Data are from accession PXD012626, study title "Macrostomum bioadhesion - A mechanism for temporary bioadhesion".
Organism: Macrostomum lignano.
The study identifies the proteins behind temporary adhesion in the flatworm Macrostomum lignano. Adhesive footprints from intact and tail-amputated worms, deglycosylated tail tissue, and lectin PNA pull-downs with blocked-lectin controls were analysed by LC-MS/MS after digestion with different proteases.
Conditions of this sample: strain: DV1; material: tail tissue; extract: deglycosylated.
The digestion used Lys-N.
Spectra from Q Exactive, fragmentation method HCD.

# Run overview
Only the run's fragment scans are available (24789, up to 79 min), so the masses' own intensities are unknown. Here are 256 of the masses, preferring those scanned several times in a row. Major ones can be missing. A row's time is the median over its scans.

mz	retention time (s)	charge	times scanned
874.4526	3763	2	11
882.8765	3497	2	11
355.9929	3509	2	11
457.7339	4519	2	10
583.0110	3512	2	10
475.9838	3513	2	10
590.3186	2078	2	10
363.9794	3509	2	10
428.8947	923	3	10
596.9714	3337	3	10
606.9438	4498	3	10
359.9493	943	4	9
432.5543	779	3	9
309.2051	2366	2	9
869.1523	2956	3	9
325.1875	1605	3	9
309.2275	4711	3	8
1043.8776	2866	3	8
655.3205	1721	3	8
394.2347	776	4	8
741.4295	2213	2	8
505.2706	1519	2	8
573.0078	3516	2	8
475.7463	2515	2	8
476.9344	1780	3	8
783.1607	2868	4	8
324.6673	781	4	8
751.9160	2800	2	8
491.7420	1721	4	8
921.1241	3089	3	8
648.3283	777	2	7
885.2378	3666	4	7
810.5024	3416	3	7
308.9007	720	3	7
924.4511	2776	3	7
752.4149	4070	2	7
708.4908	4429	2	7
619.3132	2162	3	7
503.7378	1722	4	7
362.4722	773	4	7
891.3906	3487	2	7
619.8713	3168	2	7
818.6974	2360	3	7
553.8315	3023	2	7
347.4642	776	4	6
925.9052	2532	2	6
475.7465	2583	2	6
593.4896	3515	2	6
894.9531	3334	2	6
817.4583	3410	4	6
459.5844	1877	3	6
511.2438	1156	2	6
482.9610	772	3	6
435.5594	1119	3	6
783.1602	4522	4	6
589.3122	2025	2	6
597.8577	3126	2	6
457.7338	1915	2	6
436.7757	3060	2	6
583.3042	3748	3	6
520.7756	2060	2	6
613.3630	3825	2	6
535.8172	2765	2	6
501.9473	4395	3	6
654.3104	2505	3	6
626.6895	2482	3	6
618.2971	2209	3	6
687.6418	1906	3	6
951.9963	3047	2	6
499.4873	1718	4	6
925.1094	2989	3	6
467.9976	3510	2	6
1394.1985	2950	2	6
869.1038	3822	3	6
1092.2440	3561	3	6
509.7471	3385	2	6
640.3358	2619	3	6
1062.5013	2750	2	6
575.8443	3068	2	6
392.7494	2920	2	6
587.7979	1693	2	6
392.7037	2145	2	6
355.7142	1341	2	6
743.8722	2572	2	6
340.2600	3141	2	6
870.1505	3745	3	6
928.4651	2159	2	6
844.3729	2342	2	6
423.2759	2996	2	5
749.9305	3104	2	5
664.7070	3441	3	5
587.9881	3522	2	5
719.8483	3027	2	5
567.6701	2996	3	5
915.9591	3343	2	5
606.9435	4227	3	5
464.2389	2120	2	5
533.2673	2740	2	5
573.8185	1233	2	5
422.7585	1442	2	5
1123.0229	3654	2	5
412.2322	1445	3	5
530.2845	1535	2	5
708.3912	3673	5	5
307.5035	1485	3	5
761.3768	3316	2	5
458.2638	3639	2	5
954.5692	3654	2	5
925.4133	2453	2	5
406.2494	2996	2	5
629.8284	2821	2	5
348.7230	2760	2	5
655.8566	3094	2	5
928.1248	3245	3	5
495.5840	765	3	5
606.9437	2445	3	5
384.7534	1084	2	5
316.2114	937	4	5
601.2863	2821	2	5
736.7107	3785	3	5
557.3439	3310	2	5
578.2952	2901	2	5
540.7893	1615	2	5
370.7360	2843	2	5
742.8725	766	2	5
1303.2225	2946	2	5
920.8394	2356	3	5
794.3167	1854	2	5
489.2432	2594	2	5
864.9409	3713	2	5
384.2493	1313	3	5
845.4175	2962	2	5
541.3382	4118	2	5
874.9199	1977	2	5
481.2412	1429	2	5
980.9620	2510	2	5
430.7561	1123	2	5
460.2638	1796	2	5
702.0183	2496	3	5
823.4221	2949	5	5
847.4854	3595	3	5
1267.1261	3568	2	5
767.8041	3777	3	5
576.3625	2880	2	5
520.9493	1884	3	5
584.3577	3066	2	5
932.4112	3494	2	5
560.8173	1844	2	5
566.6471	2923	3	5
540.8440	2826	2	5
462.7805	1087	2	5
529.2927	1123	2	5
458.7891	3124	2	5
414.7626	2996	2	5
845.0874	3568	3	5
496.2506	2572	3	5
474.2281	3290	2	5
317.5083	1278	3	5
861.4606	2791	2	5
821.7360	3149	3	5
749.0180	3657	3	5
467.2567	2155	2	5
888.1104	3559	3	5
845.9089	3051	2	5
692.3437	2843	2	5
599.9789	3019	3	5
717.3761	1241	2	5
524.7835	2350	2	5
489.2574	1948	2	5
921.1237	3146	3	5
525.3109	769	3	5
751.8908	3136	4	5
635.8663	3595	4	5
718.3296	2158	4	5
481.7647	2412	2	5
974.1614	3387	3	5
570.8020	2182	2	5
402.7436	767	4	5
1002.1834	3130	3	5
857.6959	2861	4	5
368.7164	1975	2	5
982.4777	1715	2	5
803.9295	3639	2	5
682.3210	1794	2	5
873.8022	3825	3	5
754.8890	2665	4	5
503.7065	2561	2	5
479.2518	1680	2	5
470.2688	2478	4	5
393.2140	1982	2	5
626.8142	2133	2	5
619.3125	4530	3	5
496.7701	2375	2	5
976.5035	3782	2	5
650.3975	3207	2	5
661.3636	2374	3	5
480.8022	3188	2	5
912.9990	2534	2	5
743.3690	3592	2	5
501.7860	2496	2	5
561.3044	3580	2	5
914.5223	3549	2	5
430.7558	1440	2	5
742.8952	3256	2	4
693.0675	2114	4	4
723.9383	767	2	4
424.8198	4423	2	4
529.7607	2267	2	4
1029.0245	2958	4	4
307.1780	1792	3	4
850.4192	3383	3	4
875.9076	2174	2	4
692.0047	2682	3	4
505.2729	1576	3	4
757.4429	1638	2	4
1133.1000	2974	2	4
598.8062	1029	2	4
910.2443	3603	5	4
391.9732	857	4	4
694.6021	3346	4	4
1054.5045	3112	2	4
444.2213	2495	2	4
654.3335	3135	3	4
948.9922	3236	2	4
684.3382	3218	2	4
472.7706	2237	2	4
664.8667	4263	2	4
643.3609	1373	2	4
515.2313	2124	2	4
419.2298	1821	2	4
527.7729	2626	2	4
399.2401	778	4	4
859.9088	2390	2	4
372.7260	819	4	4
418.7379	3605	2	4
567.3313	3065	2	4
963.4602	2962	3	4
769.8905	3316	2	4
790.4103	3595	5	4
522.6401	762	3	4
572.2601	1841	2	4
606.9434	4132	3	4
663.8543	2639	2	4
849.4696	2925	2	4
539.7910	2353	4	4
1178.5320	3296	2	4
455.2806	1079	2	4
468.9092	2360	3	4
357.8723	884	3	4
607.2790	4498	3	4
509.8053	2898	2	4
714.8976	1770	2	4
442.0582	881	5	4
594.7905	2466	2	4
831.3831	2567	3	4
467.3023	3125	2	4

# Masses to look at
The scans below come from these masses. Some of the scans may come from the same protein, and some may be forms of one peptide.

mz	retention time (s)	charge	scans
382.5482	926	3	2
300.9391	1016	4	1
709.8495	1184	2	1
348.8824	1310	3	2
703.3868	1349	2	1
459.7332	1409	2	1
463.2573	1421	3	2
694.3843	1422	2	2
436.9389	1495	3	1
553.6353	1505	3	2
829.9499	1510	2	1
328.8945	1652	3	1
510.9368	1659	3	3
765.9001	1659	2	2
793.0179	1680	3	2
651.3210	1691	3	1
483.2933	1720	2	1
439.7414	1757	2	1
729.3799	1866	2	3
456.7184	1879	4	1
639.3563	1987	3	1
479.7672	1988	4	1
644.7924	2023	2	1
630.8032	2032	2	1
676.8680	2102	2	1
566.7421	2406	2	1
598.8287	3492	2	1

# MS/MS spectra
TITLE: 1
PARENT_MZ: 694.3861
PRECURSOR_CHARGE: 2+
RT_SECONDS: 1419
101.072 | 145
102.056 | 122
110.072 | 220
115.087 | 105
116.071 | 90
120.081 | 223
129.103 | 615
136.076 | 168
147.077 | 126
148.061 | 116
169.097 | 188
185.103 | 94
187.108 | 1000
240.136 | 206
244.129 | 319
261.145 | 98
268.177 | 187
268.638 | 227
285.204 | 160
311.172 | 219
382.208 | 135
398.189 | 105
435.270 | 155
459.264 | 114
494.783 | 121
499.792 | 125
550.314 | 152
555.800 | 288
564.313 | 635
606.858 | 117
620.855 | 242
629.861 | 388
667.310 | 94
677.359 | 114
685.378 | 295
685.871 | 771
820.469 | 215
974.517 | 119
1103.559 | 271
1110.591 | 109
Fragment matches: y1 +E = 148.061 | y2 +I = 261.145 | y8 = 974.517 | y9 +E = 1103.559 | b2 +KR = 285.204 | b7^2+ = 435.270 | b8^2+ +E = 499.792 | b9^2+ +E = 564.313 | b10^2+ +I = 620.855 | b2-NH3 = 268.177 | b9-NH3 = 1110.591 | b9-NH3^2+ = 555.800 | prec-H2O^2+ = 685.378 | prec-NH3^2+ = 685.871 | immonium E = 102.056
Top hit: KREVSLREEIE 90%
Source protein: Thymosin beta (BOX15_Mlig016979g1, A0A267DFY6)

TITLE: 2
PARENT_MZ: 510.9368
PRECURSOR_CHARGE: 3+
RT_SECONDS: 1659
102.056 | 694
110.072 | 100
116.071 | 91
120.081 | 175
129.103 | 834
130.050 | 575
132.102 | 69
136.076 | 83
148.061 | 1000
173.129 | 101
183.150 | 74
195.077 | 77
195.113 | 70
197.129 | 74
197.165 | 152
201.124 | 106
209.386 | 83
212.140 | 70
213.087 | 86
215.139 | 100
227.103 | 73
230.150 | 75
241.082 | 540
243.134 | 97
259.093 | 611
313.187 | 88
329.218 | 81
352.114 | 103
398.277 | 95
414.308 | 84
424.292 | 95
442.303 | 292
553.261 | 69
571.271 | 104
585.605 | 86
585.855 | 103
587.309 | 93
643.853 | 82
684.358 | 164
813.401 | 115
Fragment matches: y1 +E = 148.061 | b2 +KT = 230.150 | b3 +V = 329.218 | b4 +L = 442.303 | y1-H2O = 130.050 | y2-H2O = 259.093 | b2-H2O = 212.140 | b4-H2O = 424.292 | a4 = 414.308 | PSK internal = 313.187 | PSKEE internal = 571.271 | PSKEEI internal = 684.358 | immonium E = 102.056
Top hit: KTVLPSKEEIEEE 90%
Source protein: Thymosin beta (BOX15_Mlig016979g1, A0A267DFY6)

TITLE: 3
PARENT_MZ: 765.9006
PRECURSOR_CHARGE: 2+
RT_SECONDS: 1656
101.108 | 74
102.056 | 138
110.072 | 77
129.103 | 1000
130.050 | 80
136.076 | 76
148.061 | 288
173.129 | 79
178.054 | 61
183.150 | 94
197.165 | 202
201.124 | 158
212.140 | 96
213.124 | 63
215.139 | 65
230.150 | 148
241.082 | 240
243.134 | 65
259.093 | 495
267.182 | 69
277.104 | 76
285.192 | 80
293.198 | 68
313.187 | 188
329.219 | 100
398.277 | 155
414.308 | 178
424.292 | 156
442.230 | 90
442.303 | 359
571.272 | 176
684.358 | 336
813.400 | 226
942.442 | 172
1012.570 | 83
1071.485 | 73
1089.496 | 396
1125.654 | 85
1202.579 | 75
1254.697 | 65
The same neutral mass as scan 2, in a different charge state and at about the same time. Recurring here: that scan's b2, b3, b4 and y1.
Fragment matches: y1 +E = 148.061 | y2 +E = 277.104 | y9 = 1089.496 | y10 +L = 1202.579 | b2 +KT = 230.150 | b3 +V = 329.219 | b4 +L = 442.303 | b9 = 1012.570 | b10 +I = 1125.654 | b11 +E = 1254.697 | y1-H2O = 130.050 | y2-H2O = 259.093 | y9-H2O = 1071.485 | b2-H2O = 212.140 | b2-NH3 = 213.124 | b4-H2O = 424.292 | a1 = 101.108 | a4 = 414.308 | TV-CO internal = 173.129 | TV internal = 201.124 | EI-CO internal = 215.139 | EI internal = 243.134 | PSK internal = 313.187 | PSKE internal = 442.230 | PSKEE internal = 571.272 | PSKEEI internal = 684.358 | immonium E = 102.056
Top hit: KTVLPSKEEIEEE 99%
Source protein: Thymosin beta (BOX15_Mlig016979g1, A0A267DFY6)

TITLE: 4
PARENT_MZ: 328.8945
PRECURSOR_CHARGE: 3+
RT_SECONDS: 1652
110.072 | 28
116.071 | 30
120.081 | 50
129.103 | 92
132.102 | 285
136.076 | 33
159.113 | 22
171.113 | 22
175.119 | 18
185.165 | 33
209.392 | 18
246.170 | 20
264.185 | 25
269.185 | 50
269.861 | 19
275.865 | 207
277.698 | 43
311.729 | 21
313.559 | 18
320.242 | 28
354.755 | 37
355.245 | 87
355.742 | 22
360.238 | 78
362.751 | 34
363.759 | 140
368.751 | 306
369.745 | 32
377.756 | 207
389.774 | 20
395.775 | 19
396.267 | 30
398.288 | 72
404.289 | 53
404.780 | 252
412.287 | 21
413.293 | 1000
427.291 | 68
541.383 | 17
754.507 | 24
Fragment matches: y1 +L = 132.102 | b3 +KRL = 398.288 | b4^2+ +R = 277.698 | b6 +LS = 754.507 | b6^2+ = 377.756 | b7^2+ +V = 427.291 | b4-NH3^2+ = 269.185 | b6-H2O^2+ = 368.751
Top hit: KRLRLSVL 99%
Source protein: Large ribosomal subunit protein uL30 (BOX15_Mlig011326g1, A0A267DXT0)

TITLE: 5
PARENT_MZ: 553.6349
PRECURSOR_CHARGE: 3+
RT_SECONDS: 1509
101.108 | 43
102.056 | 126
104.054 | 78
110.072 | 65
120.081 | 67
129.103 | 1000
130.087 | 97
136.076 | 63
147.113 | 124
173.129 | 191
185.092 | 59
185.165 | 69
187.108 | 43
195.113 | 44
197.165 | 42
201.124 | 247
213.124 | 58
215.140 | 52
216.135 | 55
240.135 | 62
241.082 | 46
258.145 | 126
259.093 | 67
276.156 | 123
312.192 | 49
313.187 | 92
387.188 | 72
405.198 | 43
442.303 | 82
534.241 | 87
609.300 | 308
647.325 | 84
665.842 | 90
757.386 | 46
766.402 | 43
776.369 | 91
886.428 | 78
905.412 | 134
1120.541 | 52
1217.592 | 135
Compared with scan 3, the neutral mass is about 128.10 Da heavier. Shared peaks include scan 3's b4. Shifted by that mass: scan 3's y1 to 276.156 (y2 here), y2 to 405.198 (y3 here), y9 to 1217.592 (y10 here).
Fragment matches: y1 +K = 147.113 | y2 +E = 276.156 | y3 +E = 405.198 | y4 +E = 534.241 | y5 +I = 647.325 | y6 +E = 776.369 | y7 +E = 905.412 | y9 +SK = 1120.541 | y10 +P = 1217.592 | y10^2+ = 609.300 | y11^2+ +L = 665.842 | b4 = 442.303 | y1-H2O = 129.103 | y1-NH3 = 130.087 | y2-H2O = 258.145 | y3-H2O = 387.188 | y13-NH3^2+ = 757.386 | b2-NH3 = 213.124 | b3-NH3 = 312.192 | a1 = 101.108 | TV-CO internal = 173.129 | PS internal = 185.092 | TV internal = 201.124 | SK internal = 216.135 | EE-H2O internal = 241.082 | EE internal = 259.093 | PSK internal = 313.187 | immonium E = 102.056
Top hit: KTVLPSKEEIEEEK 99%
Source protein: Thymosin beta (BOX15_Mlig016979g1, A0A267DFY6)

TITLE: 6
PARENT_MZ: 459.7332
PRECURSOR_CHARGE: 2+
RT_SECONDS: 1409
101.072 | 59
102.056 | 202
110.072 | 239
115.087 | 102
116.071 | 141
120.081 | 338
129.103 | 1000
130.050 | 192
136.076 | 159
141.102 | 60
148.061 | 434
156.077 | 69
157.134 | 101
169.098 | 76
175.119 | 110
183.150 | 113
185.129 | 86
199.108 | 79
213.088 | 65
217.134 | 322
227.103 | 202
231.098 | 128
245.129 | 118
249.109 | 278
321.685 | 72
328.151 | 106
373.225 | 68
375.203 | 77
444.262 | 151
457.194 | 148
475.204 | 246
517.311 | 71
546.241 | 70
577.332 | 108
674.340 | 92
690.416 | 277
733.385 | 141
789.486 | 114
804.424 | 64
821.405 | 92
Fragment matches: y1 +E = 148.061 | y2 +T = 249.109 | y4 +PE = 475.204 | y5 +A = 546.241 | y6 +K = 674.340 | y7 +F = 821.405 | b2 +PF = 245.129 | b3 +K = 373.225 | b4 +A = 444.262 | y1-H2O = 130.050 | y2-H2O = 231.098 | y4-H2O = 457.194 | a2 = 217.134 | AP-CO internal = 141.102 | AP internal = 169.098 | PE-CO internal = 199.108 | PE internal = 227.103 | PET internal = 328.151 | immonium E = 102.056 | immonium F = 120.081
Top hit: PFKAPETE 99%
Source protein: Uncharacterized protein (BOX15_Mlig017270g1, A0A267EEM2)

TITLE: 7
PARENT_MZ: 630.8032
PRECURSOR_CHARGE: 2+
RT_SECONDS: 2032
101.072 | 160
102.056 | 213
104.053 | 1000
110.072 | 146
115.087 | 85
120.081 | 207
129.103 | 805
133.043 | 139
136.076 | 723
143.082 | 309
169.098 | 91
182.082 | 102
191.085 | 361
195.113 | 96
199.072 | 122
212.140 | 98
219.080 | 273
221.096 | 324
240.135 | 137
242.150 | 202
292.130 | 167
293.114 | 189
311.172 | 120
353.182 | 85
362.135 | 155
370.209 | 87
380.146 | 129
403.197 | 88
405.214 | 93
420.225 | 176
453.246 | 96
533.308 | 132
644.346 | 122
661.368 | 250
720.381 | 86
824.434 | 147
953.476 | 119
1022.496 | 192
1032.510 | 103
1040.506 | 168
Fragment matches: y2 +MA = 221.096 | b3 +KYQ = 420.225 | b4 +L = 533.308 | b5 +Q = 661.368 | b6 +Y = 824.434 | b7 +E = 953.476 | b8 +S = 1040.506 | b3-NH3 = 403.197 | b5-NH3 = 644.346 | b8-H2O = 1022.496 | SM-CO internal = 191.085 | SM internal = 219.080 | QL internal = 242.150 | YQ internal = 292.130 | YE internal = 293.114 | YES-H2O internal = 362.135 | QLQ internal = 370.209 | YES internal = 380.146 | YQL internal = 405.214 | immonium Q = 101.072 | immonium E = 102.056 | immonium M = 104.053 | immonium Y = 136.076
Top hit: KYQLQYESMA 99%
Source protein: Large ribosomal subunit protein uL30 (BOX15_Mlig011326g1, A0A267DXT0)

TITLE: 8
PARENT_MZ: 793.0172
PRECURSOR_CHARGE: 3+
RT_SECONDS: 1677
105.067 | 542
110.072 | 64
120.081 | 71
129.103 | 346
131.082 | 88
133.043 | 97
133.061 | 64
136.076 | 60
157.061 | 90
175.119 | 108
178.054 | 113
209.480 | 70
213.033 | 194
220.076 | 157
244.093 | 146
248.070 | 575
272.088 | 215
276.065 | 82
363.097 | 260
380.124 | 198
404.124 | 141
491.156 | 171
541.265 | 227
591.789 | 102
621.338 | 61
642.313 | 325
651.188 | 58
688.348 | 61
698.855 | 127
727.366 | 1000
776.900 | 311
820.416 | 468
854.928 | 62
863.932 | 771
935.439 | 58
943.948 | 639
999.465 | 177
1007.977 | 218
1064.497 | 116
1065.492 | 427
Fragment matches: y1 +R = 175.119 | y9^2+ = 541.265 | y10^2+ +T = 591.789 | y11^2+ +T = 642.313 | y12^2+ +I = 698.855 | y13^2+ +G = 727.366 | y14^2+ +V = 776.900 | y15^2+ +S = 820.416 | y16^2+ +S = 863.932 | y17^2+ +C[+57.0215] = 943.948 | y18^2+ +Q = 1007.977 | y19^2+ +D = 1065.492 | b2 +SC[+57.0215] = 248.070 | b3 +D = 363.097 | b4 +Q = 491.156 | b5 +C[+57.0215] = 651.188 | y9-NH3 = 1064.497 | y16-H2O^2+ = 854.928 | y17-NH3^2+ = 935.439 | y18-NH3^2+ = 999.465 | a2 = 220.076 | DQ internal = 244.093 | C[+57.0215]D internal = 276.065 | C[+57.0215]DQ internal = 404.124 | immonium C(cam) = 133.043 | immonium Y = 136.076
Top hit: SC[+57.0215]DQC[+57.0215]SSVGITTPTATGRYC[+57.0215]R 99%
Source protein: UPAR/Ly6 domain-containing protein (BOX15_Mlig026439g1, A0A267DFP4)

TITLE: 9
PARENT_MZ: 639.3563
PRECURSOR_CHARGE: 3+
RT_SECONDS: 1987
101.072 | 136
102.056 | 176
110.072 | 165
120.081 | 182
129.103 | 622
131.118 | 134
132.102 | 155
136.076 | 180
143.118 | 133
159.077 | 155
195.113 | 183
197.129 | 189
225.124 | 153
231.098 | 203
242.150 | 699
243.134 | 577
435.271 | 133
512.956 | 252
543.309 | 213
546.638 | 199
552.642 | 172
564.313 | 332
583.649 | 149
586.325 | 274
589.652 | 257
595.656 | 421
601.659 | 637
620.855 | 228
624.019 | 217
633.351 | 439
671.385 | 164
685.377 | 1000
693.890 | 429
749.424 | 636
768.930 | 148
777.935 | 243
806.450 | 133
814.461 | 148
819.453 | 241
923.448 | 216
Against scan 1, this peptide measures about 528.29 Da heavier. The peaks in common include that scan's b7^2+, b9^2+ and b10^2+.
Fragment matches: y1 +L = 132.102 | b7^2+ = 435.271 | b9^2+ +EE = 564.313 | b10^2+ +I = 620.855 | b11^2+ +E = 685.377 | b12^2+ +K = 749.424 | b13^2+ +G = 777.935 | y2-H2O = 243.134 | b13-H2O^2+ = 768.930 | b14-H2O^2+ = 819.453 | prec-H2O^3+ = 633.351 | immonium E = 102.056
Top hit: KREVSLREEIEKGTEL 90%
Source protein: Thymosin beta (BOX15_Mlig016979g1, A0A267DFY6)

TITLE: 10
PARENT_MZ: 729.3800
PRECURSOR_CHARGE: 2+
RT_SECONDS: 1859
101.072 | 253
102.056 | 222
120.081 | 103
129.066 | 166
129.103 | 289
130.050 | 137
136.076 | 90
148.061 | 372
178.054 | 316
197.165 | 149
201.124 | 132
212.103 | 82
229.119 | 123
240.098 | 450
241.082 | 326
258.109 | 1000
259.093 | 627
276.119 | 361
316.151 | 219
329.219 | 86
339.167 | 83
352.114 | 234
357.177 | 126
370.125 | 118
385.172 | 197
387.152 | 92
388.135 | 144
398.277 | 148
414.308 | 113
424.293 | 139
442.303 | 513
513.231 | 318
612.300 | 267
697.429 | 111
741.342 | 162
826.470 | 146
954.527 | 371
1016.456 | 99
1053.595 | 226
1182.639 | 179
Fragment matches: y1 +E = 148.061 | y2 +Q = 276.119 | y9 = 1016.456 | b3 +KTV = 329.219 | b4 +L = 442.303 | b7 +PSA = 697.429 | b8 +E = 826.470 | b9 +Q = 954.527 | b10 +V = 1053.595 | b11 +E = 1182.639 | y1-H2O = 130.050 | y2-H2O = 258.109 | y2-NH3 = 259.093 | y3-H2O = 387.152 | y3-NH3 = 388.135 | b4-H2O = 424.293 | a4 = 414.308 | TV internal = 201.124 | VE internal = 229.119 | EQV-H2O internal = 339.167 | EQV internal = 357.177 | PSAE internal = 385.172 | PSAEQ internal = 513.231 | PSAEQV internal = 612.300 | immonium Q = 101.072 | immonium E = 102.056
Top hit: KTVLPSAEQVEQE 99%
Source protein: Thymosin beta (BOX15_Mlig016979g1, A0A267DFY6)

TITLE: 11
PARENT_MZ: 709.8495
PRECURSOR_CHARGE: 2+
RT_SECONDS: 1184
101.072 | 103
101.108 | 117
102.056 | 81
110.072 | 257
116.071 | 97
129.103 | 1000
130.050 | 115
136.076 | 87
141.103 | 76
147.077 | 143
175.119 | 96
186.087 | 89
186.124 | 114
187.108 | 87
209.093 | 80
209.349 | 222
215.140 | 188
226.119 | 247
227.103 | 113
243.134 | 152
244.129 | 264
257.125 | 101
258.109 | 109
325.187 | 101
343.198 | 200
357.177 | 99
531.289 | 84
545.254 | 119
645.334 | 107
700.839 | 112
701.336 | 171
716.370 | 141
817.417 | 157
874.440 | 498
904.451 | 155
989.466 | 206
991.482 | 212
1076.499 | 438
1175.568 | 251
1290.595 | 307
Fragment matches: y5 = 531.289 | y6 +N = 645.334 | y7 +A = 716.370 | y8 +T = 817.417 | y9 +G = 874.440 | y10 +D = 989.466 | y11 +S = 1076.499 | y12 +V = 1175.568 | y13 +D = 1290.595 | b2 +KD = 244.129 | b3 +V = 343.198 | b5 +SD = 545.254 | b2-H2O = 226.119 | b2-NH3 = 227.103 | b3-H2O = 325.187 | a1 = 101.108 | prec-H2O^2+ = 700.839 | prec-NH3^2+ = 701.336 | AN internal = 186.087 | VS internal = 187.108
Top hit: KDVSDGTANGLARD 99%
Source protein: Uncharacterized protein (BOX15_Mlig012873g1, A0A267FG70)

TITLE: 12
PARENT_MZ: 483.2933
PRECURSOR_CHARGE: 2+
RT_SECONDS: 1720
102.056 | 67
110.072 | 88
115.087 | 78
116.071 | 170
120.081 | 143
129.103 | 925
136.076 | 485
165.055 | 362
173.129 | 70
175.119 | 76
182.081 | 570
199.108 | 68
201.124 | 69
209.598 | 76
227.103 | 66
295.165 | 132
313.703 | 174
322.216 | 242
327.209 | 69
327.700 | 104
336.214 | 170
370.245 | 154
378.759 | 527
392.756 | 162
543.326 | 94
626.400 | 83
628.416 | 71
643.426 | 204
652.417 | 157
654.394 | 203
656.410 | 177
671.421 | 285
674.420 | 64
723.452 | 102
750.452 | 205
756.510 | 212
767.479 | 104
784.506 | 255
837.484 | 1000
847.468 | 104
Fragment matches: y1 +Y = 182.081 | y2 +L = 295.165 | y6 = 750.452 | y7 +S = 837.484 | b6 = 671.421 | b6^2+ = 336.214 | b7 +L = 784.506 | b7^2+ = 392.756 | b2-NH3 = 199.108 | b6-NH3 = 654.394 | b6-H2O^2+ = 327.209 | b6-NH3^2+ = 327.700 | b7-NH3 = 767.479 | a6 = 643.426 | a7 = 756.510 | SL-CO internal = 173.129 | SL internal = 201.124 | immonium Y = 136.076
Top hit: KSVRSLLY 99%
Source protein: Large ribosomal subunit protein uL30 (BOX15_Mlig011326g1, A0A267DXT0)

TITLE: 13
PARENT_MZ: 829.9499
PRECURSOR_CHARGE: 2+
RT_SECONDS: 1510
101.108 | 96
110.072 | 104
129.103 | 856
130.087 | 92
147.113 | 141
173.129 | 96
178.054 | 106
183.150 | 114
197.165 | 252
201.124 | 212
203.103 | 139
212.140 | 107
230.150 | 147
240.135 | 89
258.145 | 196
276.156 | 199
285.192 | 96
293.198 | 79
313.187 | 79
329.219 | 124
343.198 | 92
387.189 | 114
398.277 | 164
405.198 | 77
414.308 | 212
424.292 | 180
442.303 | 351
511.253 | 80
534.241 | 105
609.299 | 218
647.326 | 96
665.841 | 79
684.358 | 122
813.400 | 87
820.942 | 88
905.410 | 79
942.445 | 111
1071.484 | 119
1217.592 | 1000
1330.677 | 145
Same neutral mass as scan 5, at another charge and at about the same time. The peaks in common include that scan's y2, y3, y4, y5, y7, y10, y10^2+ and y11^2+.
Fragment matches: y1 +K = 147.113 | y2 +E = 276.156 | y3 +E = 405.198 | y4 +E = 534.241 | y5 +I = 647.326 | y7 +EE = 905.410 | y10 +PSK = 1217.592 | y10^2+ = 609.299 | y11 +L = 1330.677 | y11^2+ = 665.841 | b2 +KT = 230.150 | b3 +V = 329.219 | b4 +L = 442.303 | y1-H2O = 129.103 | y1-NH3 = 130.087 | y2-H2O = 258.145 | y3-H2O = 387.189 | b2-H2O = 212.140 | b4-H2O = 424.292 | a1 = 101.108 | a4 = 414.308 | prec-H2O^2+ = 820.942 | TV-CO internal = 173.129 | TV internal = 201.124 | PSK internal = 313.187 | PSKEEI internal = 684.358
Top hit: KTVLPSKEEIEEEK 99%
Source protein: Thymosin beta (BOX15_Mlig016979g1, A0A267DFY6)

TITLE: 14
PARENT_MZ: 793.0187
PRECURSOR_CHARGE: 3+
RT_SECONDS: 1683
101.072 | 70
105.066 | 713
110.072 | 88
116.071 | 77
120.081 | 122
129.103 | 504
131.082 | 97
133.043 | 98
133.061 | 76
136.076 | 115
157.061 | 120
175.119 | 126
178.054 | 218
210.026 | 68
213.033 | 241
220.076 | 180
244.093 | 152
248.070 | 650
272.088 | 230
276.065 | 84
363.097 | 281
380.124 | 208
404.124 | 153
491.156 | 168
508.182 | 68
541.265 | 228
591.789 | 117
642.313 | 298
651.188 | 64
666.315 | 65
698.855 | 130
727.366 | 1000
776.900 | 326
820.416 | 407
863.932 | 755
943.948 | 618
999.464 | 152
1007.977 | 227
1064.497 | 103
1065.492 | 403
The same precursor as scan 8 and at about the same time. Recurring here: scan 8's y12^2+, y13^2+, y14^2+, y15^2+, y16^2+, y17^2+, y18^2+ and y19^2+.
Fragment matches: y1 +R = 175.119 | y9^2+ = 541.265 | y10^2+ +T = 591.789 | y11^2+ +T = 642.313 | y12^2+ +I = 698.855 | y13^2+ +G = 727.366 | y14^2+ +V = 776.900 | y15^2+ +S = 820.416 | y16^2+ +S = 863.932 | y17^2+ +C[+57.0215] = 943.948 | y18^2+ +Q = 1007.977 | y19^2+ +D = 1065.492 | b2 +SC[+57.0215] = 248.070 | b3 +D = 363.097 | b4 +Q = 491.156 | b5 +C[+57.0215] = 651.188 | y9-NH3 = 1064.497 | y18-NH3^2+ = 999.464 | a2 = 220.076 | DQ internal = 244.093 | C[+57.0215]D internal = 276.065 | C[+57.0215]DQ internal = 404.124 | immonium Q = 101.072 | immonium C(cam) = 133.043 | immonium Y = 136.076
Top hit: SC[+57.0215]DQC[+57.0215]SSVGITTPTATGRYC[+57.0215]R 99%
Source protein: UPAR/Ly6 domain-containing protein (BOX15_Mlig026439g1, A0A267DFP4)

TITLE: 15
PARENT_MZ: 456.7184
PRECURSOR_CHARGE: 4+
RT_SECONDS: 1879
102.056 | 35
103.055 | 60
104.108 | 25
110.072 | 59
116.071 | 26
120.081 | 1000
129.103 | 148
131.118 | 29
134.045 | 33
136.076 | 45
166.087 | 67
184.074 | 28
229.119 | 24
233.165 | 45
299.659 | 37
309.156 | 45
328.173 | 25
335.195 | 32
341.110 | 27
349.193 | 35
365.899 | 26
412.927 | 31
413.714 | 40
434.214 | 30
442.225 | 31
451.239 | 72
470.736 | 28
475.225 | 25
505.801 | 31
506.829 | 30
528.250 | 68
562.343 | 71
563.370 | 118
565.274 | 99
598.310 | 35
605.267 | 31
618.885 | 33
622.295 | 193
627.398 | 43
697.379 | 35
Fragment matches: y1 +F = 166.087 | y4 +NRE = 565.274 | y5 +G = 622.295 | b4 = 451.239 | b5 +F = 598.310 | b5^2+ = 299.659 | b6 +V = 697.379 | b6^2+ = 349.193 | b7^2+ +E = 413.714 | b8^2+ +G = 442.225 | b9^2+ +G = 470.736 | b10^2+ +D = 528.250 | y5-NH3 = 605.267 | b4-NH3 = 434.214 | VE internal = 229.119 | GNR internal = 328.173 | immonium E = 102.056 | immonium H = 110.072 | immonium F = 120.081
Top hit: KANHFVEGGDFGNREF 99%
Source protein: Large ribosomal subunit protein uL30 (BOX15_Mlig011326g1, A0A267DXT0)

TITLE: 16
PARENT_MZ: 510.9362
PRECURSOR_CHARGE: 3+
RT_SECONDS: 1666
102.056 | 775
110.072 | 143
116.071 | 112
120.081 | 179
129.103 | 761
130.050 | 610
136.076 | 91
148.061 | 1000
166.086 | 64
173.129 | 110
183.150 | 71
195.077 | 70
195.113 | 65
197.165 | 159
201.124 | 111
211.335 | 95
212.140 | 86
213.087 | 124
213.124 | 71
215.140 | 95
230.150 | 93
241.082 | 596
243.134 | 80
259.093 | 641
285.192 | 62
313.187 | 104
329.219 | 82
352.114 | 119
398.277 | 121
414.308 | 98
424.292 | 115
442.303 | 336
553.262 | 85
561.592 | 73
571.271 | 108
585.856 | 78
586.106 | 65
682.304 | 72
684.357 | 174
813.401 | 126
Same neutral mass as scan 3, at another charge and at about the same time. Shared peaks include scan 3's b2, b3, b4 and y1.
Fragment matches: y1 +E = 148.061 | b2 +KT = 230.150 | b3 +V = 329.219 | b4 +L = 442.303 | y1-H2O = 130.050 | y2-H2O = 259.093 | b2-H2O = 212.140 | b2-NH3 = 213.124 | b4-H2O = 424.292 | a4 = 414.308 | PSK internal = 313.187 | PSKEE internal = 571.271 | PSKEEI internal = 684.357 | immonium E = 102.056
Top hit: KTVLPSKEEIEEE 90%
Source protein: Thymosin beta (BOX15_Mlig016979g1, A0A267DFY6)

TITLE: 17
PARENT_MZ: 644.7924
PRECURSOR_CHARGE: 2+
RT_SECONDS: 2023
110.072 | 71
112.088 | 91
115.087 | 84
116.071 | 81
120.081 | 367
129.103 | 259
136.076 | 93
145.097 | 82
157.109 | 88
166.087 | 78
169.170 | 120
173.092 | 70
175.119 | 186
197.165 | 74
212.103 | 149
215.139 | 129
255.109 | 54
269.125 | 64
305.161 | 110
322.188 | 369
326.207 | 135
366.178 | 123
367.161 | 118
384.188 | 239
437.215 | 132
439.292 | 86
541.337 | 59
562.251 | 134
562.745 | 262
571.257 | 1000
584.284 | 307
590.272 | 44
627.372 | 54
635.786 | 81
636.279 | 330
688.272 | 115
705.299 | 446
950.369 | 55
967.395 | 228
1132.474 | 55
Fragment matches: y1 +F = 166.087 | y2 +R = 322.188 | y3 +D = 437.215 | y4 +F = 584.284 | y9 = 1132.474 | b5 = 590.272 | b6 +D = 705.299 | b8 +FD = 967.395 | b9^2+ +R = 562.251 | y2-NH3 = 305.161 | b6-NH3 = 688.272 | b8-NH3 = 950.369 | prec-H2O^2+ = 635.786 | prec-NH3^2+ = 636.279 | immonium R-NH3 = 112.088 | immonium F = 120.081
Top hit: RTNMSDFDRF 99%
Source protein: Large ribosomal subunit protein eL14 (A0A1I8HNV9)

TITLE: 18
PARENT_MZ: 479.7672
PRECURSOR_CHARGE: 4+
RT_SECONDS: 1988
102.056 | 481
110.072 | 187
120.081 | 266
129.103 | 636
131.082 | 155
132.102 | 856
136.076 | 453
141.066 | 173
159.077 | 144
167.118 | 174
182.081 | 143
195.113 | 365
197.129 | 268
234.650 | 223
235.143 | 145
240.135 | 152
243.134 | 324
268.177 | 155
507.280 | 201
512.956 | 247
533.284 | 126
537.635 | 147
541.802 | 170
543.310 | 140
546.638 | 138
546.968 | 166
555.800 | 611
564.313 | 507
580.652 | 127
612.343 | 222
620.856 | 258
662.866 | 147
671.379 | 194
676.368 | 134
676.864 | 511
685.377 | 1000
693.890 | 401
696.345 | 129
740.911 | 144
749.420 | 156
Same neutral mass as scan 9, at another charge and at about the same time. Recurring here: scan 9's b9^2+, b10^2+, b11^2+, b12^2+ and y1.
Fragment matches: y1 +L = 132.102 | b9^2+ = 564.313 | b10^2+ +I = 620.856 | b11^2+ +E = 685.377 | b12^2+ +K = 749.420 | y2-H2O = 243.134 | b2-NH3 = 268.177 | b9-NH3^2+ = 555.800 | b10-NH3^2+ = 612.343 | b11-H2O^2+ = 676.368 | b11-NH3^2+ = 676.864 | b12-NH3^2+ = 740.911 | GT-CO internal = 131.082 | GT-H2O internal = 141.066 | GT internal = 159.077 | immonium E = 102.056
Top hit: KREVSLREEIEKGTEL 90%
Source protein: Thymosin beta (BOX15_Mlig016979g1, A0A267DFY6)

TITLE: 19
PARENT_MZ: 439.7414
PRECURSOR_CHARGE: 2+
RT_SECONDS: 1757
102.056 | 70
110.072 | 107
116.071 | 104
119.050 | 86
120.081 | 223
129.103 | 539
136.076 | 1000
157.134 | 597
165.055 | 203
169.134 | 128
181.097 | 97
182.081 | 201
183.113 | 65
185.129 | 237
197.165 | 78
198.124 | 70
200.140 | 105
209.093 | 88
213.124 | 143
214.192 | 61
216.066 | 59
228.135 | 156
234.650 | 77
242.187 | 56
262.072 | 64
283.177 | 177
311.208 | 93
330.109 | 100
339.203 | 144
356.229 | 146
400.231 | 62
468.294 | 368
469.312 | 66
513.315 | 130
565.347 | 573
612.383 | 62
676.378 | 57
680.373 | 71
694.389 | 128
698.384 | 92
Fragment matches: y1 +Y = 182.081 | b2 +KL = 242.187 | b3 +N = 356.229 | b4 +L = 469.312 | b3-NH3 = 339.203 | b5-H2O = 565.347 | b5-H2O^2+ = 283.177 | b6-NH3 = 680.373 | a2 = 214.192 | immonium Y = 136.076
Top hit: KLNLNNY 98%
Source protein: Uncharacterized protein (BOX15_Mlig017270g1, A0A267EEM2)

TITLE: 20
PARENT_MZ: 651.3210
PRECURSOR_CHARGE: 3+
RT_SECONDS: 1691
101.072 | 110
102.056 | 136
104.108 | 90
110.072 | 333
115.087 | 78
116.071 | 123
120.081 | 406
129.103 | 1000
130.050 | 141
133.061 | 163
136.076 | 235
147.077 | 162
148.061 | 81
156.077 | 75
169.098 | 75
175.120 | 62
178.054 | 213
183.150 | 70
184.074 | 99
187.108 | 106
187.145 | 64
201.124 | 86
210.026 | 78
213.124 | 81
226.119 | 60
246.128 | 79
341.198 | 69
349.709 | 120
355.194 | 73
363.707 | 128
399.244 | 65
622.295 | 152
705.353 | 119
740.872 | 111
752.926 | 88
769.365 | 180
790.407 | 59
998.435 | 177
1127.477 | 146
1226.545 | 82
Fragment matches: y3^2+ +REF = 226.119 | y5 +GN = 622.295 | y6 +F = 769.365 | y9 +GGD = 998.435 | y10 +E = 1127.477 | y11 +V = 1226.545 | b2^2+ +KK = 129.103 | b6^2+ = 363.707 | b6-NH3^2+ = 355.194 | immonium E = 102.056 | immonium H = 110.072 | immonium F = 120.081
Top hit: KKANHFVEGGDFGNREF 90%
Source protein: Large ribosomal subunit protein uL30 (BOX15_Mlig011326g1, A0A267DXT0)

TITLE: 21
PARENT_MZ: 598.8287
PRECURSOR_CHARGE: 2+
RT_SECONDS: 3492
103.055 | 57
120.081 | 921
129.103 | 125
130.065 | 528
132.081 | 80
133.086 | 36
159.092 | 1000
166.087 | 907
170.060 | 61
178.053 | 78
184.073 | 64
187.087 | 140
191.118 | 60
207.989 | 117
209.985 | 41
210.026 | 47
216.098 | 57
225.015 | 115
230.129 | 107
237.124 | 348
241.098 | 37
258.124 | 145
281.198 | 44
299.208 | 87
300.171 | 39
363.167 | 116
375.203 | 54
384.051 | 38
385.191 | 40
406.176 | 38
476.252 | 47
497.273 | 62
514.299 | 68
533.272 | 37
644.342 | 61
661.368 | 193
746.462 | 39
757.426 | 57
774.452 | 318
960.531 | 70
Fragment matches: y1 +F = 166.087 | y2 +A = 237.124 | b3 +KAV = 299.208 | b5 +TN = 514.299 | b6 +F = 661.368 | b7 +L = 774.452 | b8 +W = 960.531 | b3-H2O = 281.198 | b5-NH3 = 497.273 | b6-NH3 = 644.342 | b7-NH3 = 757.426 | a7 = 746.462 | TN internal = 216.098 | WA-CO internal = 230.129 | WA internal = 258.124 | LW internal = 300.171 | TNF internal = 363.167 | NFL internal = 375.203 | TNFL internal = 476.252 | immonium F = 120.081 | immonium W = 159.092
Top hit: KAVTNFLWAF 99%
Source protein: Large ribosomal subunit protein uL30 (BOX15_Mlig011326g1, A0A267DXT0)

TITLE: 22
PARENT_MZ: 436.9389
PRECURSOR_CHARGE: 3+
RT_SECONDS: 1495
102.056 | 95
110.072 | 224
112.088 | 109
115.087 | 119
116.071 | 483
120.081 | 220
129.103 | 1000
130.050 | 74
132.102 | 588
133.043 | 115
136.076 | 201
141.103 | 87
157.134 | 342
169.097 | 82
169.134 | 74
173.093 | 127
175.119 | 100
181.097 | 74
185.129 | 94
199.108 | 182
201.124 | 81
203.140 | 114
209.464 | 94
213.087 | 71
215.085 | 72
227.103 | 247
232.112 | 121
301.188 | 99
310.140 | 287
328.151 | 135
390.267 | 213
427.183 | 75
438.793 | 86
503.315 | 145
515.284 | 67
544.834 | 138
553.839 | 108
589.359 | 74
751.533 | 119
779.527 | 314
Fragment matches: y1 +L = 132.102 | y2 +A = 203.140 | b2^2+ +KK = 129.103 | b7 = 779.527 | b7^2+ = 390.267 | b8^2+ +P = 438.793 | b9^2+ +E = 503.315 | b10^2+ +T = 553.839 | b11^2+ +A = 589.359 | y2-H2O = 185.129 | b10-H2O^2+ = 544.834 | a7 = 751.533 | PET-H2O internal = 310.140 | PET internal = 328.151 | immonium E = 102.056 | immonium R-NH3 = 112.088
Top hit: KKRVPAVPETAL 99%
Source protein: Large ribosomal subunit protein uL30 (BOX15_Mlig011326g1, A0A267DXT0)

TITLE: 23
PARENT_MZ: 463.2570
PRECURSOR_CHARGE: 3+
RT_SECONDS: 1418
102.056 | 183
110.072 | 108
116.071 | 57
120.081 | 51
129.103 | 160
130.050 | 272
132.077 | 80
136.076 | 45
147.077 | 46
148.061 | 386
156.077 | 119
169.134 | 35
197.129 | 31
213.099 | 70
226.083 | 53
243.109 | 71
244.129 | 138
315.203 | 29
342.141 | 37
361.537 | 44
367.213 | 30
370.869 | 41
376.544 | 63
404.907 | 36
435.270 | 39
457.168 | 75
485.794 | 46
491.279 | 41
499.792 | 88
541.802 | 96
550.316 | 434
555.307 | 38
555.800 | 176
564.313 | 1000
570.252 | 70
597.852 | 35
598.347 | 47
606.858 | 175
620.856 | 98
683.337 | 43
Same neutral mass as scan 1, at another charge and at about the same time. Shared peaks include that scan's b7^2+, b8^2+, b9^2+, b10^2+ and y1.
Fragment matches: y1 +E = 148.061 | b7^2+ = 435.270 | b8^2+ +E = 499.792 | b9^2+ +E = 564.313 | b10^2+ +I = 620.856 | y1-H2O = 130.050 | b8-NH3^2+ = 491.279 | b9-H2O^2+ = 555.307 | b9-NH3^2+ = 555.800 | immonium E = 102.056
Top hit: KREVSLREEIE 90%
Source protein: Thymosin beta (BOX15_Mlig016979g1, A0A267DFY6)

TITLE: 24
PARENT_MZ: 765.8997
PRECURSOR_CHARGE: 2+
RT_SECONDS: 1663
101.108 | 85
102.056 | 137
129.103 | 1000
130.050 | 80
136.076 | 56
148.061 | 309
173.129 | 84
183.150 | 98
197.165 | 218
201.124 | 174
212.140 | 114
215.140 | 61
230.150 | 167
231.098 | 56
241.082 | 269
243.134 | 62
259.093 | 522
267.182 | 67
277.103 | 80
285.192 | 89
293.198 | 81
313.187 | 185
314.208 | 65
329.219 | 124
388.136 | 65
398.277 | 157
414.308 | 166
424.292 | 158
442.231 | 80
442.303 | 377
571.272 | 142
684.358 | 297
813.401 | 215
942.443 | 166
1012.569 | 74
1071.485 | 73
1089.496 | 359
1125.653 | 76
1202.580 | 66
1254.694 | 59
The same precursor as scan 3 and at about the same time. The peaks in common include scan 3's b4, b9, b10, b11, y1, y2, y9 and y10.
Fragment matches: y1 +E = 148.061 | y2 +E = 277.103 | y9 = 1089.496 | y10 +L = 1202.580 | b2 +KT = 230.150 | b3 +V = 329.219 | b4 +L = 442.303 | b9 = 1012.569 | b10 +I = 1125.653 | b11 +E = 1254.694 | y1-H2O = 130.050 | y2-H2O = 259.093 | y3-H2O = 388.136 | y9-H2O = 1071.485 | b2-H2O = 212.140 | b4-H2O = 424.292 | a1 = 101.108 | a4 = 414.308 | TV-CO internal = 173.129 | TV internal = 201.124 | EI-CO internal = 215.140 | EI internal = 243.134 | PSK internal = 313.187 | TVL internal = 314.208 | PSKE internal = 442.231 | PSKEE internal = 571.272 | PSKEEI internal = 684.358 | immonium E = 102.056
Top hit: KTVLPSKEEIEEE 99%
Source protein: Thymosin beta (BOX15_Mlig016979g1, A0A267DFY6)

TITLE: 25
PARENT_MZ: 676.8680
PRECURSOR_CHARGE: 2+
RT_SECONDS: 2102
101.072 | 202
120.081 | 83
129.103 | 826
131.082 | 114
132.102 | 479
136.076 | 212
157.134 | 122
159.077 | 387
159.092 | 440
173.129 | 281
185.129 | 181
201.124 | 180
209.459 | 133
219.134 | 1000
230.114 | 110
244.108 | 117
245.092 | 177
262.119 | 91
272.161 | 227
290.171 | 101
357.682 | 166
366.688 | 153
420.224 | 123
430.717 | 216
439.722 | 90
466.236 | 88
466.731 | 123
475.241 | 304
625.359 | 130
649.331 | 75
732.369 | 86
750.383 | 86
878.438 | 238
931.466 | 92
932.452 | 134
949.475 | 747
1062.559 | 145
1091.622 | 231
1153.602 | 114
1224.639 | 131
Fragment matches: -
Top hit: no peptide assigned
Part of the spectrum fits: KYQQTTQALASL, 2+, precursor 676.37. Ions: y1 = 132.102 | y2 = 219.134 | y3 = 290.171 | b3 = 420.224 | b5 = 649.331 | b6 = 750.383 | b7 = 878.438 | b8 = 949.475 | b9 = 1062.559

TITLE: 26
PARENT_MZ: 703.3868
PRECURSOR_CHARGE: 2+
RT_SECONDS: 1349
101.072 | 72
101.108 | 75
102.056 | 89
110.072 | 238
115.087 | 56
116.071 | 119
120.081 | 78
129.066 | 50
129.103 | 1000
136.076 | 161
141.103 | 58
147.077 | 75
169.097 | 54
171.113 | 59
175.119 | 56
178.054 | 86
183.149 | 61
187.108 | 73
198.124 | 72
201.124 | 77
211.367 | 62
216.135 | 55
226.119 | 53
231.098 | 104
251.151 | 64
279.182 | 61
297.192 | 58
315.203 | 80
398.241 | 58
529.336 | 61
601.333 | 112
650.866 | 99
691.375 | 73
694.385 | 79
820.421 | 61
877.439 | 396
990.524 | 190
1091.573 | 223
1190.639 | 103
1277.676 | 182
Fragment matches: y7 = 691.375 | y8 +E = 820.421 | y9 +G = 877.439 | y10 +L = 990.524 | y11 +T = 1091.573 | y12 +V = 1190.639 | y13 +S = 1277.676 | b2 +KS = 216.135 | b3 +V = 315.203 | b5 +TL = 529.336 | b12^2+ = 601.333 | b13^2+ +V = 650.866 | y2-H2O = 187.108 | b2-H2O = 198.124 | b3-H2O = 297.192 | b4-H2O = 398.241 | a1 = 101.108 | prec-H2O^2+ = 694.385 | LG internal = 171.113 | VT internal = 201.124 | ET internal = 231.098 | immonium E = 102.056
Top hit: KSVTLGETSRAAVS 99%
Source protein: UPAR/Ly6 domain-containing protein (BOX15_Mlig026439g1, A0A267DFP4)

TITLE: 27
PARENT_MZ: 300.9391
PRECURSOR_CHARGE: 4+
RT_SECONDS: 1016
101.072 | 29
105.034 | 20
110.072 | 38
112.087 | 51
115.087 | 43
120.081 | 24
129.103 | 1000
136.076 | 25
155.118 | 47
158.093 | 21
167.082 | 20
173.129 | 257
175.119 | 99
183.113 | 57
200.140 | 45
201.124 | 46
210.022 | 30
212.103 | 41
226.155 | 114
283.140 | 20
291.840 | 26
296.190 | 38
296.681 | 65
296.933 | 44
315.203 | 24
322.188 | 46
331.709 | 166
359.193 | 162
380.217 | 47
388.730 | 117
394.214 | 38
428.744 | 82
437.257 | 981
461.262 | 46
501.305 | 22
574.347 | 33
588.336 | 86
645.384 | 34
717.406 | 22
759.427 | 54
Fragment matches: y1 +R = 175.119 | y2 +F = 322.188 | y4^2+ +LR = 296.190 | y5^2+ +A = 331.709 | y6^2+ +N = 388.730 | y7^2+ +P = 437.257 | y7^3+ = 291.840 | y8^2+ +K = 501.305 | b2 +KA = 200.140 | y1-NH3 = 158.093 | y3-NH3 = 461.262 | y4-NH3 = 574.347 | y5-NH3 = 645.384 | y6-NH3 = 759.427 | y6-NH3^2+ = 380.217 | y7-NH3^2+ = 428.744 | b2-NH3 = 183.113 | prec-NH3^4+ = 296.681 | PN internal = 212.103 | KP internal = 226.155 | PNA internal = 283.140 | immonium R-NH3 = 112.087 | immonium F = 120.081 | prec-NH3^4+ isotope = 296.933
Top hit: KAKPNALRFR 99%
Source protein: Large ribosomal subunit protein eL14 (A0A1I8HNV9)

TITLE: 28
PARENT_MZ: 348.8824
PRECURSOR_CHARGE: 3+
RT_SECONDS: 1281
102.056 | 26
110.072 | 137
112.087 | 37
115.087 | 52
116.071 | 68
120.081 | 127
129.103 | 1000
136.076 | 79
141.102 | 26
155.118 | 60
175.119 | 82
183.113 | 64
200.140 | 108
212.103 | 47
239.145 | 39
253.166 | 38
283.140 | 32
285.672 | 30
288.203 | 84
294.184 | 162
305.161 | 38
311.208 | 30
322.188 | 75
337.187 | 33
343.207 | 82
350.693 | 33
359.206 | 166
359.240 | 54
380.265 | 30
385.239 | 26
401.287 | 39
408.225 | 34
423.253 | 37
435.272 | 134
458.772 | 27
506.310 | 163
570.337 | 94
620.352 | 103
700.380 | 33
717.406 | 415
Compared with scan 27, this peptide measures about 156.10 Da lighter. The peaks in common include scan 27's b2. Shifted by that mass, divided by the ion's charge: that scan's y7^2+ to 359.206 (y6^2+ here), y8^2+ to 423.253 (y7^2+ here).
Fragment matches: y2 +RF = 322.188 | y3 +L = 435.272 | y4 +A = 506.310 | y5 +N = 620.352 | y6 +P = 717.406 | y6^2+ = 359.206 | y7^2+ +K = 423.253 | y8^2+ +A = 458.772 | b2 +KA = 200.140 | y2-NH3 = 305.161 | y6-NH3 = 700.380 | y6-NH3^2+ = 350.693 | b2-NH3 = 183.113 | b3-NH3 = 311.208 | prec-NH3^3+ = 343.207 | PN internal = 212.103 | PNA internal = 283.140 | immonium R-NH3 = 112.087 | immonium F = 120.081
Top hit: KAKPNALRF 99%
Source protein: Large ribosomal subunit protein eL14 (A0A1I8HNV9)

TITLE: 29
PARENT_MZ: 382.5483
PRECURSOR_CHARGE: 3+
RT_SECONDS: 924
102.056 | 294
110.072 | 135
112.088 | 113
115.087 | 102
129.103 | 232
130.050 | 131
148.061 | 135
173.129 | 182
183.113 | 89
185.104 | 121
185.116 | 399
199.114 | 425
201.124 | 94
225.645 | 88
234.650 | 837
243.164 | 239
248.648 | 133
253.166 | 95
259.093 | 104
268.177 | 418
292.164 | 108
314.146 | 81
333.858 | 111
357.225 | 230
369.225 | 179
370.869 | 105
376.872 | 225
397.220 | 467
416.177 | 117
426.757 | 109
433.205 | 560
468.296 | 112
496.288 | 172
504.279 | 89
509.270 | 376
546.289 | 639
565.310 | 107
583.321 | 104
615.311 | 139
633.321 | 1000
Fragment matches: y1 +E = 148.061 | y3 +RE = 433.205 | y4 +L = 546.289 | y5 +S = 633.321 | y8^2+ +REV = 509.270 | y1-H2O = 130.050 | y2-H2O = 259.093 | y3-NH3 = 416.177 | y5-H2O = 615.311 | b2-NH3 = 268.177 | b3-NH3 = 397.220 | b3-NH3^2+ = 199.114 | b4-NH3 = 496.288 | b4-NH3^2+ = 248.648 | b5-NH3 = 583.321 | b5-NH3^2+ = 292.164 | b7-NH3^2+ = 426.757 | prec-NH3^3+ = 376.872 | SL-CO internal = 173.129 | SL-H2O internal = 183.113 | SL internal = 201.124 | SLR internal = 357.225 | immonium E = 102.056 | immonium R-NH3 = 112.088
Top hit: KREVSLREE 99%
Source protein: Thymosin beta (BOX15_Mlig016979g1, A0A267DFY6)

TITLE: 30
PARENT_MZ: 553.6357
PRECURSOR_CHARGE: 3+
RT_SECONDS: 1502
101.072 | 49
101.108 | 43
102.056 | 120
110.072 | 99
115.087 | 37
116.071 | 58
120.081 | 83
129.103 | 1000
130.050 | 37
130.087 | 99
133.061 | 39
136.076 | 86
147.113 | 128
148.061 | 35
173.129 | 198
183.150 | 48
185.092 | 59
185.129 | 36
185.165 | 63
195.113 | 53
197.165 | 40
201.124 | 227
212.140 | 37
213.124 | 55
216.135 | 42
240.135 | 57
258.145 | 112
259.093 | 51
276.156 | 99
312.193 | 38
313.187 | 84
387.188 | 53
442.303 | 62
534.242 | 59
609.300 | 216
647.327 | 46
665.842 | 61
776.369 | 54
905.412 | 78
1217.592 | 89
Same neutral mass as scan 13, at another charge and at about the same time. Recurring here: that scan's y1, y2, y4, y5, y7, y10, y10^2+ and y11^2+.
Fragment matches: y1 +K = 147.113 | y2 +E = 276.156 | y4 +EE = 534.242 | y5 +I = 647.327 | y6 +E = 776.369 | y7 +E = 905.412 | y10 +PSK = 1217.592 | y10^2+ = 609.300 | y11^2+ +L = 665.842 | b4 = 442.303 | y1-H2O = 129.103 | y1-NH3 = 130.087 | y2-H2O = 258.145 | y3-H2O = 387.188 | b2-H2O = 212.140 | b2-NH3 = 213.124 | b3-NH3 = 312.193 | a1 = 101.108 | PSK internal = 313.187 | immonium E = 102.056
Top hit: KTVLPSKEEIEEEK 99%
Source protein: Thymosin beta (BOX15_Mlig016979g1, A0A267DFY6)

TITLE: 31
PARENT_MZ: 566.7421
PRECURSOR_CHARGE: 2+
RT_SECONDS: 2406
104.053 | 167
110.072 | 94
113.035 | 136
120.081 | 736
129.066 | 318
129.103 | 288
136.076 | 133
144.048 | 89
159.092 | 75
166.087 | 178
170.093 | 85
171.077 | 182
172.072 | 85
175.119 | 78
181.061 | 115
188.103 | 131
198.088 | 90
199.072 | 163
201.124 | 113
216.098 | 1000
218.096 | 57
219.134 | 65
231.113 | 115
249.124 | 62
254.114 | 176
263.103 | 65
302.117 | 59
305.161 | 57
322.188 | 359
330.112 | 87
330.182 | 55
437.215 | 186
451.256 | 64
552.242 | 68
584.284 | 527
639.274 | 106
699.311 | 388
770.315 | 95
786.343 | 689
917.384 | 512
Relative to scan 17, the neutral mass is about 156.10 Da lighter. Recurring here: that scan's y1, y2, y3 and y4.
Fragment matches: y1 +F = 166.087 | y2 +R = 322.188 | y3 +D = 437.215 | y4 +F = 584.284 | y5 +D = 699.311 | y6 +S = 786.343 | y7 +M = 917.384 | b2 +TN = 216.098 | y2-NH3 = 305.161 | b2-H2O = 198.088 | b2-NH3 = 199.072 | b3-NH3 = 330.112 | a2 = 188.103 | DF internal = 263.103 | immonium M = 104.053 | immonium F = 120.081
Top hit: TNMSDFDRF 99%
Source protein: Large ribosomal subunit protein eL14 (A0A1I8HNV9)

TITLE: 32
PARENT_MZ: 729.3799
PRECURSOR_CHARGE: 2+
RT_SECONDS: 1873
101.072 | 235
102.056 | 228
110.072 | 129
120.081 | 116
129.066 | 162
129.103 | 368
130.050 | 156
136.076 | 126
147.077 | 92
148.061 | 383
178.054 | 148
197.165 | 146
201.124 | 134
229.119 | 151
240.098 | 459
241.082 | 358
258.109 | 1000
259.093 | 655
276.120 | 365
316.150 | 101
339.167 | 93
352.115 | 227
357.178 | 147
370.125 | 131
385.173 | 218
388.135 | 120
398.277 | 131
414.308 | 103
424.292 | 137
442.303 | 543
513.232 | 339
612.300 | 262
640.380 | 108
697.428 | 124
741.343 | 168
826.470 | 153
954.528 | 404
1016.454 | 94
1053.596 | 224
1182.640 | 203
The same precursor as scan 10 and at about the same time. The peaks in common include scan 10's b7, b8, b9, b10, b11, y1, y2 and y9.
Fragment matches: y1 +E = 148.061 | y2 +Q = 276.120 | y9 = 1016.454 | b4 = 442.303 | b7 +PSA = 697.428 | b8 +E = 826.470 | b9 +Q = 954.528 | b10 +V = 1053.596 | b11 +E = 1182.640 | y1-H2O = 130.050 | y2-H2O = 258.109 | y2-NH3 = 259.093 | y3-NH3 = 388.135 | b4-H2O = 424.292 | a4 = 414.308 | TV internal = 201.124 | VE internal = 229.119 | EQV-H2O internal = 339.167 | EQV internal = 357.178 | PSAE internal = 385.173 | PSAEQ internal = 513.232 | PSAEQV internal = 612.300 | immonium Q = 101.072 | immonium E = 102.056
Top hit: KTVLPSAEQVEQE 99%
Source protein: Thymosin beta (BOX15_Mlig016979g1, A0A267DFY6)

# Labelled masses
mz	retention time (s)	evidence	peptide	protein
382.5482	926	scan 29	KREVSLREE	Thymosin beta (A0A267DFY6)
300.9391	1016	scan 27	KAKPNALRFR	Large ribosomal subunit protein eL14 (A0A1I8HNV9)
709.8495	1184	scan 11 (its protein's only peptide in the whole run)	KDVSDGTANGLARD	Uncharacterized protein (A0A267FG70) (rests on one peptide)
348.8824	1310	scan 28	KAKPNALRF	Large ribosomal subunit protein eL14 (A0A1I8HNV9)
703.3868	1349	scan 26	KSVTLGETSRAAVS	UPAR/Ly6 domain-containing protein (A0A267DFP4)
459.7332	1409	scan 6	PFKAPETE	Uncharacterized protein (A0A267EEM2)
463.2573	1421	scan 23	KREVSLREEIE	Thymosin beta (A0A267DFY6)
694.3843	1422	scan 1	KREVSLREEIE	Thymosin beta (A0A267DFY6)
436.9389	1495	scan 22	KKRVPAVPETAL	Large ribosomal subunit protein uL30 (A0A267DXT0)
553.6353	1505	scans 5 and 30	KTVLPSKEEIEEEK	Thymosin beta (A0A267DFY6)
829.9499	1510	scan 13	KTVLPSKEEIEEEK	Thymosin beta (A0A267DFY6)
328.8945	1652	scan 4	KRLRLSVL	Large ribosomal subunit protein uL30 (A0A267DXT0)
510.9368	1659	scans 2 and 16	KTVLPSKEEIEEE	Thymosin beta (A0A267DFY6)
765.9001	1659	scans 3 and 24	KTVLPSKEEIEEE	Thymosin beta (A0A267DFY6)
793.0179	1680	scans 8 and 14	SC[+57.0215]DQC[+57.0215]SSVGITTPTATGRYC[+57.0215]R	UPAR/Ly6 domain-containing protein (A0A267DFP4)
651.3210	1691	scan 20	KKANHFVEGGDFGNREF	Large ribosomal subunit protein uL30 (A0A267DXT0)
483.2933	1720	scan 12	KSVRSLLY	Large ribosomal subunit protein uL30 (A0A267DXT0)
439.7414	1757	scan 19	KLNLNNY	Uncharacterized protein (A0A267EEM2)
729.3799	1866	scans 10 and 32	KTVLPSAEQVEQE	Thymosin beta (A0A267DFY6)
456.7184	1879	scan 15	KANHFVEGGDFGNREF	Large ribosomal subunit protein uL30 (A0A267DXT0)
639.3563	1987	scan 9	KREVSLREEIEKGTEL	Thymosin beta (A0A267DFY6)
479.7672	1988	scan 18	KREVSLREEIEKGTEL	Thymosin beta (A0A267DFY6)
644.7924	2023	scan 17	RTNMSDFDRF	Large ribosomal subunit protein eL14 (A0A1I8HNV9)
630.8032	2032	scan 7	KYQLQYESMA	Large ribosomal subunit protein uL30 (A0A267DXT0)
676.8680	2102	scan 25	unlabelled	-
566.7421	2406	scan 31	TNMSDFDRF	Large ribosomal subunit protein eL14 (A0A1I8HNV9)
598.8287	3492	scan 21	KAVTNFLWAF	Large ribosomal subunit protein uL30 (A0A267DXT0)

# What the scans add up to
- Scans 1, 2, 3, 5, 9, 10, 13, 16, 18, 23, 24, 29, 30 and 32: 6 peptides of Thymosin beta (BOX15_Mlig016979g1, A0A267DFY6). These scans cover residues 31-59 and 67-80 of its 89 residues.
- Scans 4, 7, 12, 15, 20, 21 and 22: 7 peptides of Large ribosomal subunit protein uL30 (BOX15_Mlig011326g1, A0A267DXT0). These scans cover residues 10-21, 33-40, 58-67, 150-157, 204-213 and 224-240 of its 250 residues.
- Scans 6 and 19: 2 peptides of Uncharacterized protein (BOX15_Mlig017270g1, A0A267EEM2). These scans cover residues 2-9 and 44-50 of its 78 residues.
- Scans 8, 14 and 26: 2 peptides of UPAR/Ly6 domain-containing protein (BOX15_Mlig026439g1, A0A267DFP4). These scans cover residues 36-70 of its 115 residues.
- Scans 17, 27, 28 and 31: 4 peptides of Large ribosomal subunit protein eL14 (A0A1I8HNV9). These scans cover residues 102-111 and 136-145 of its 1140 residues.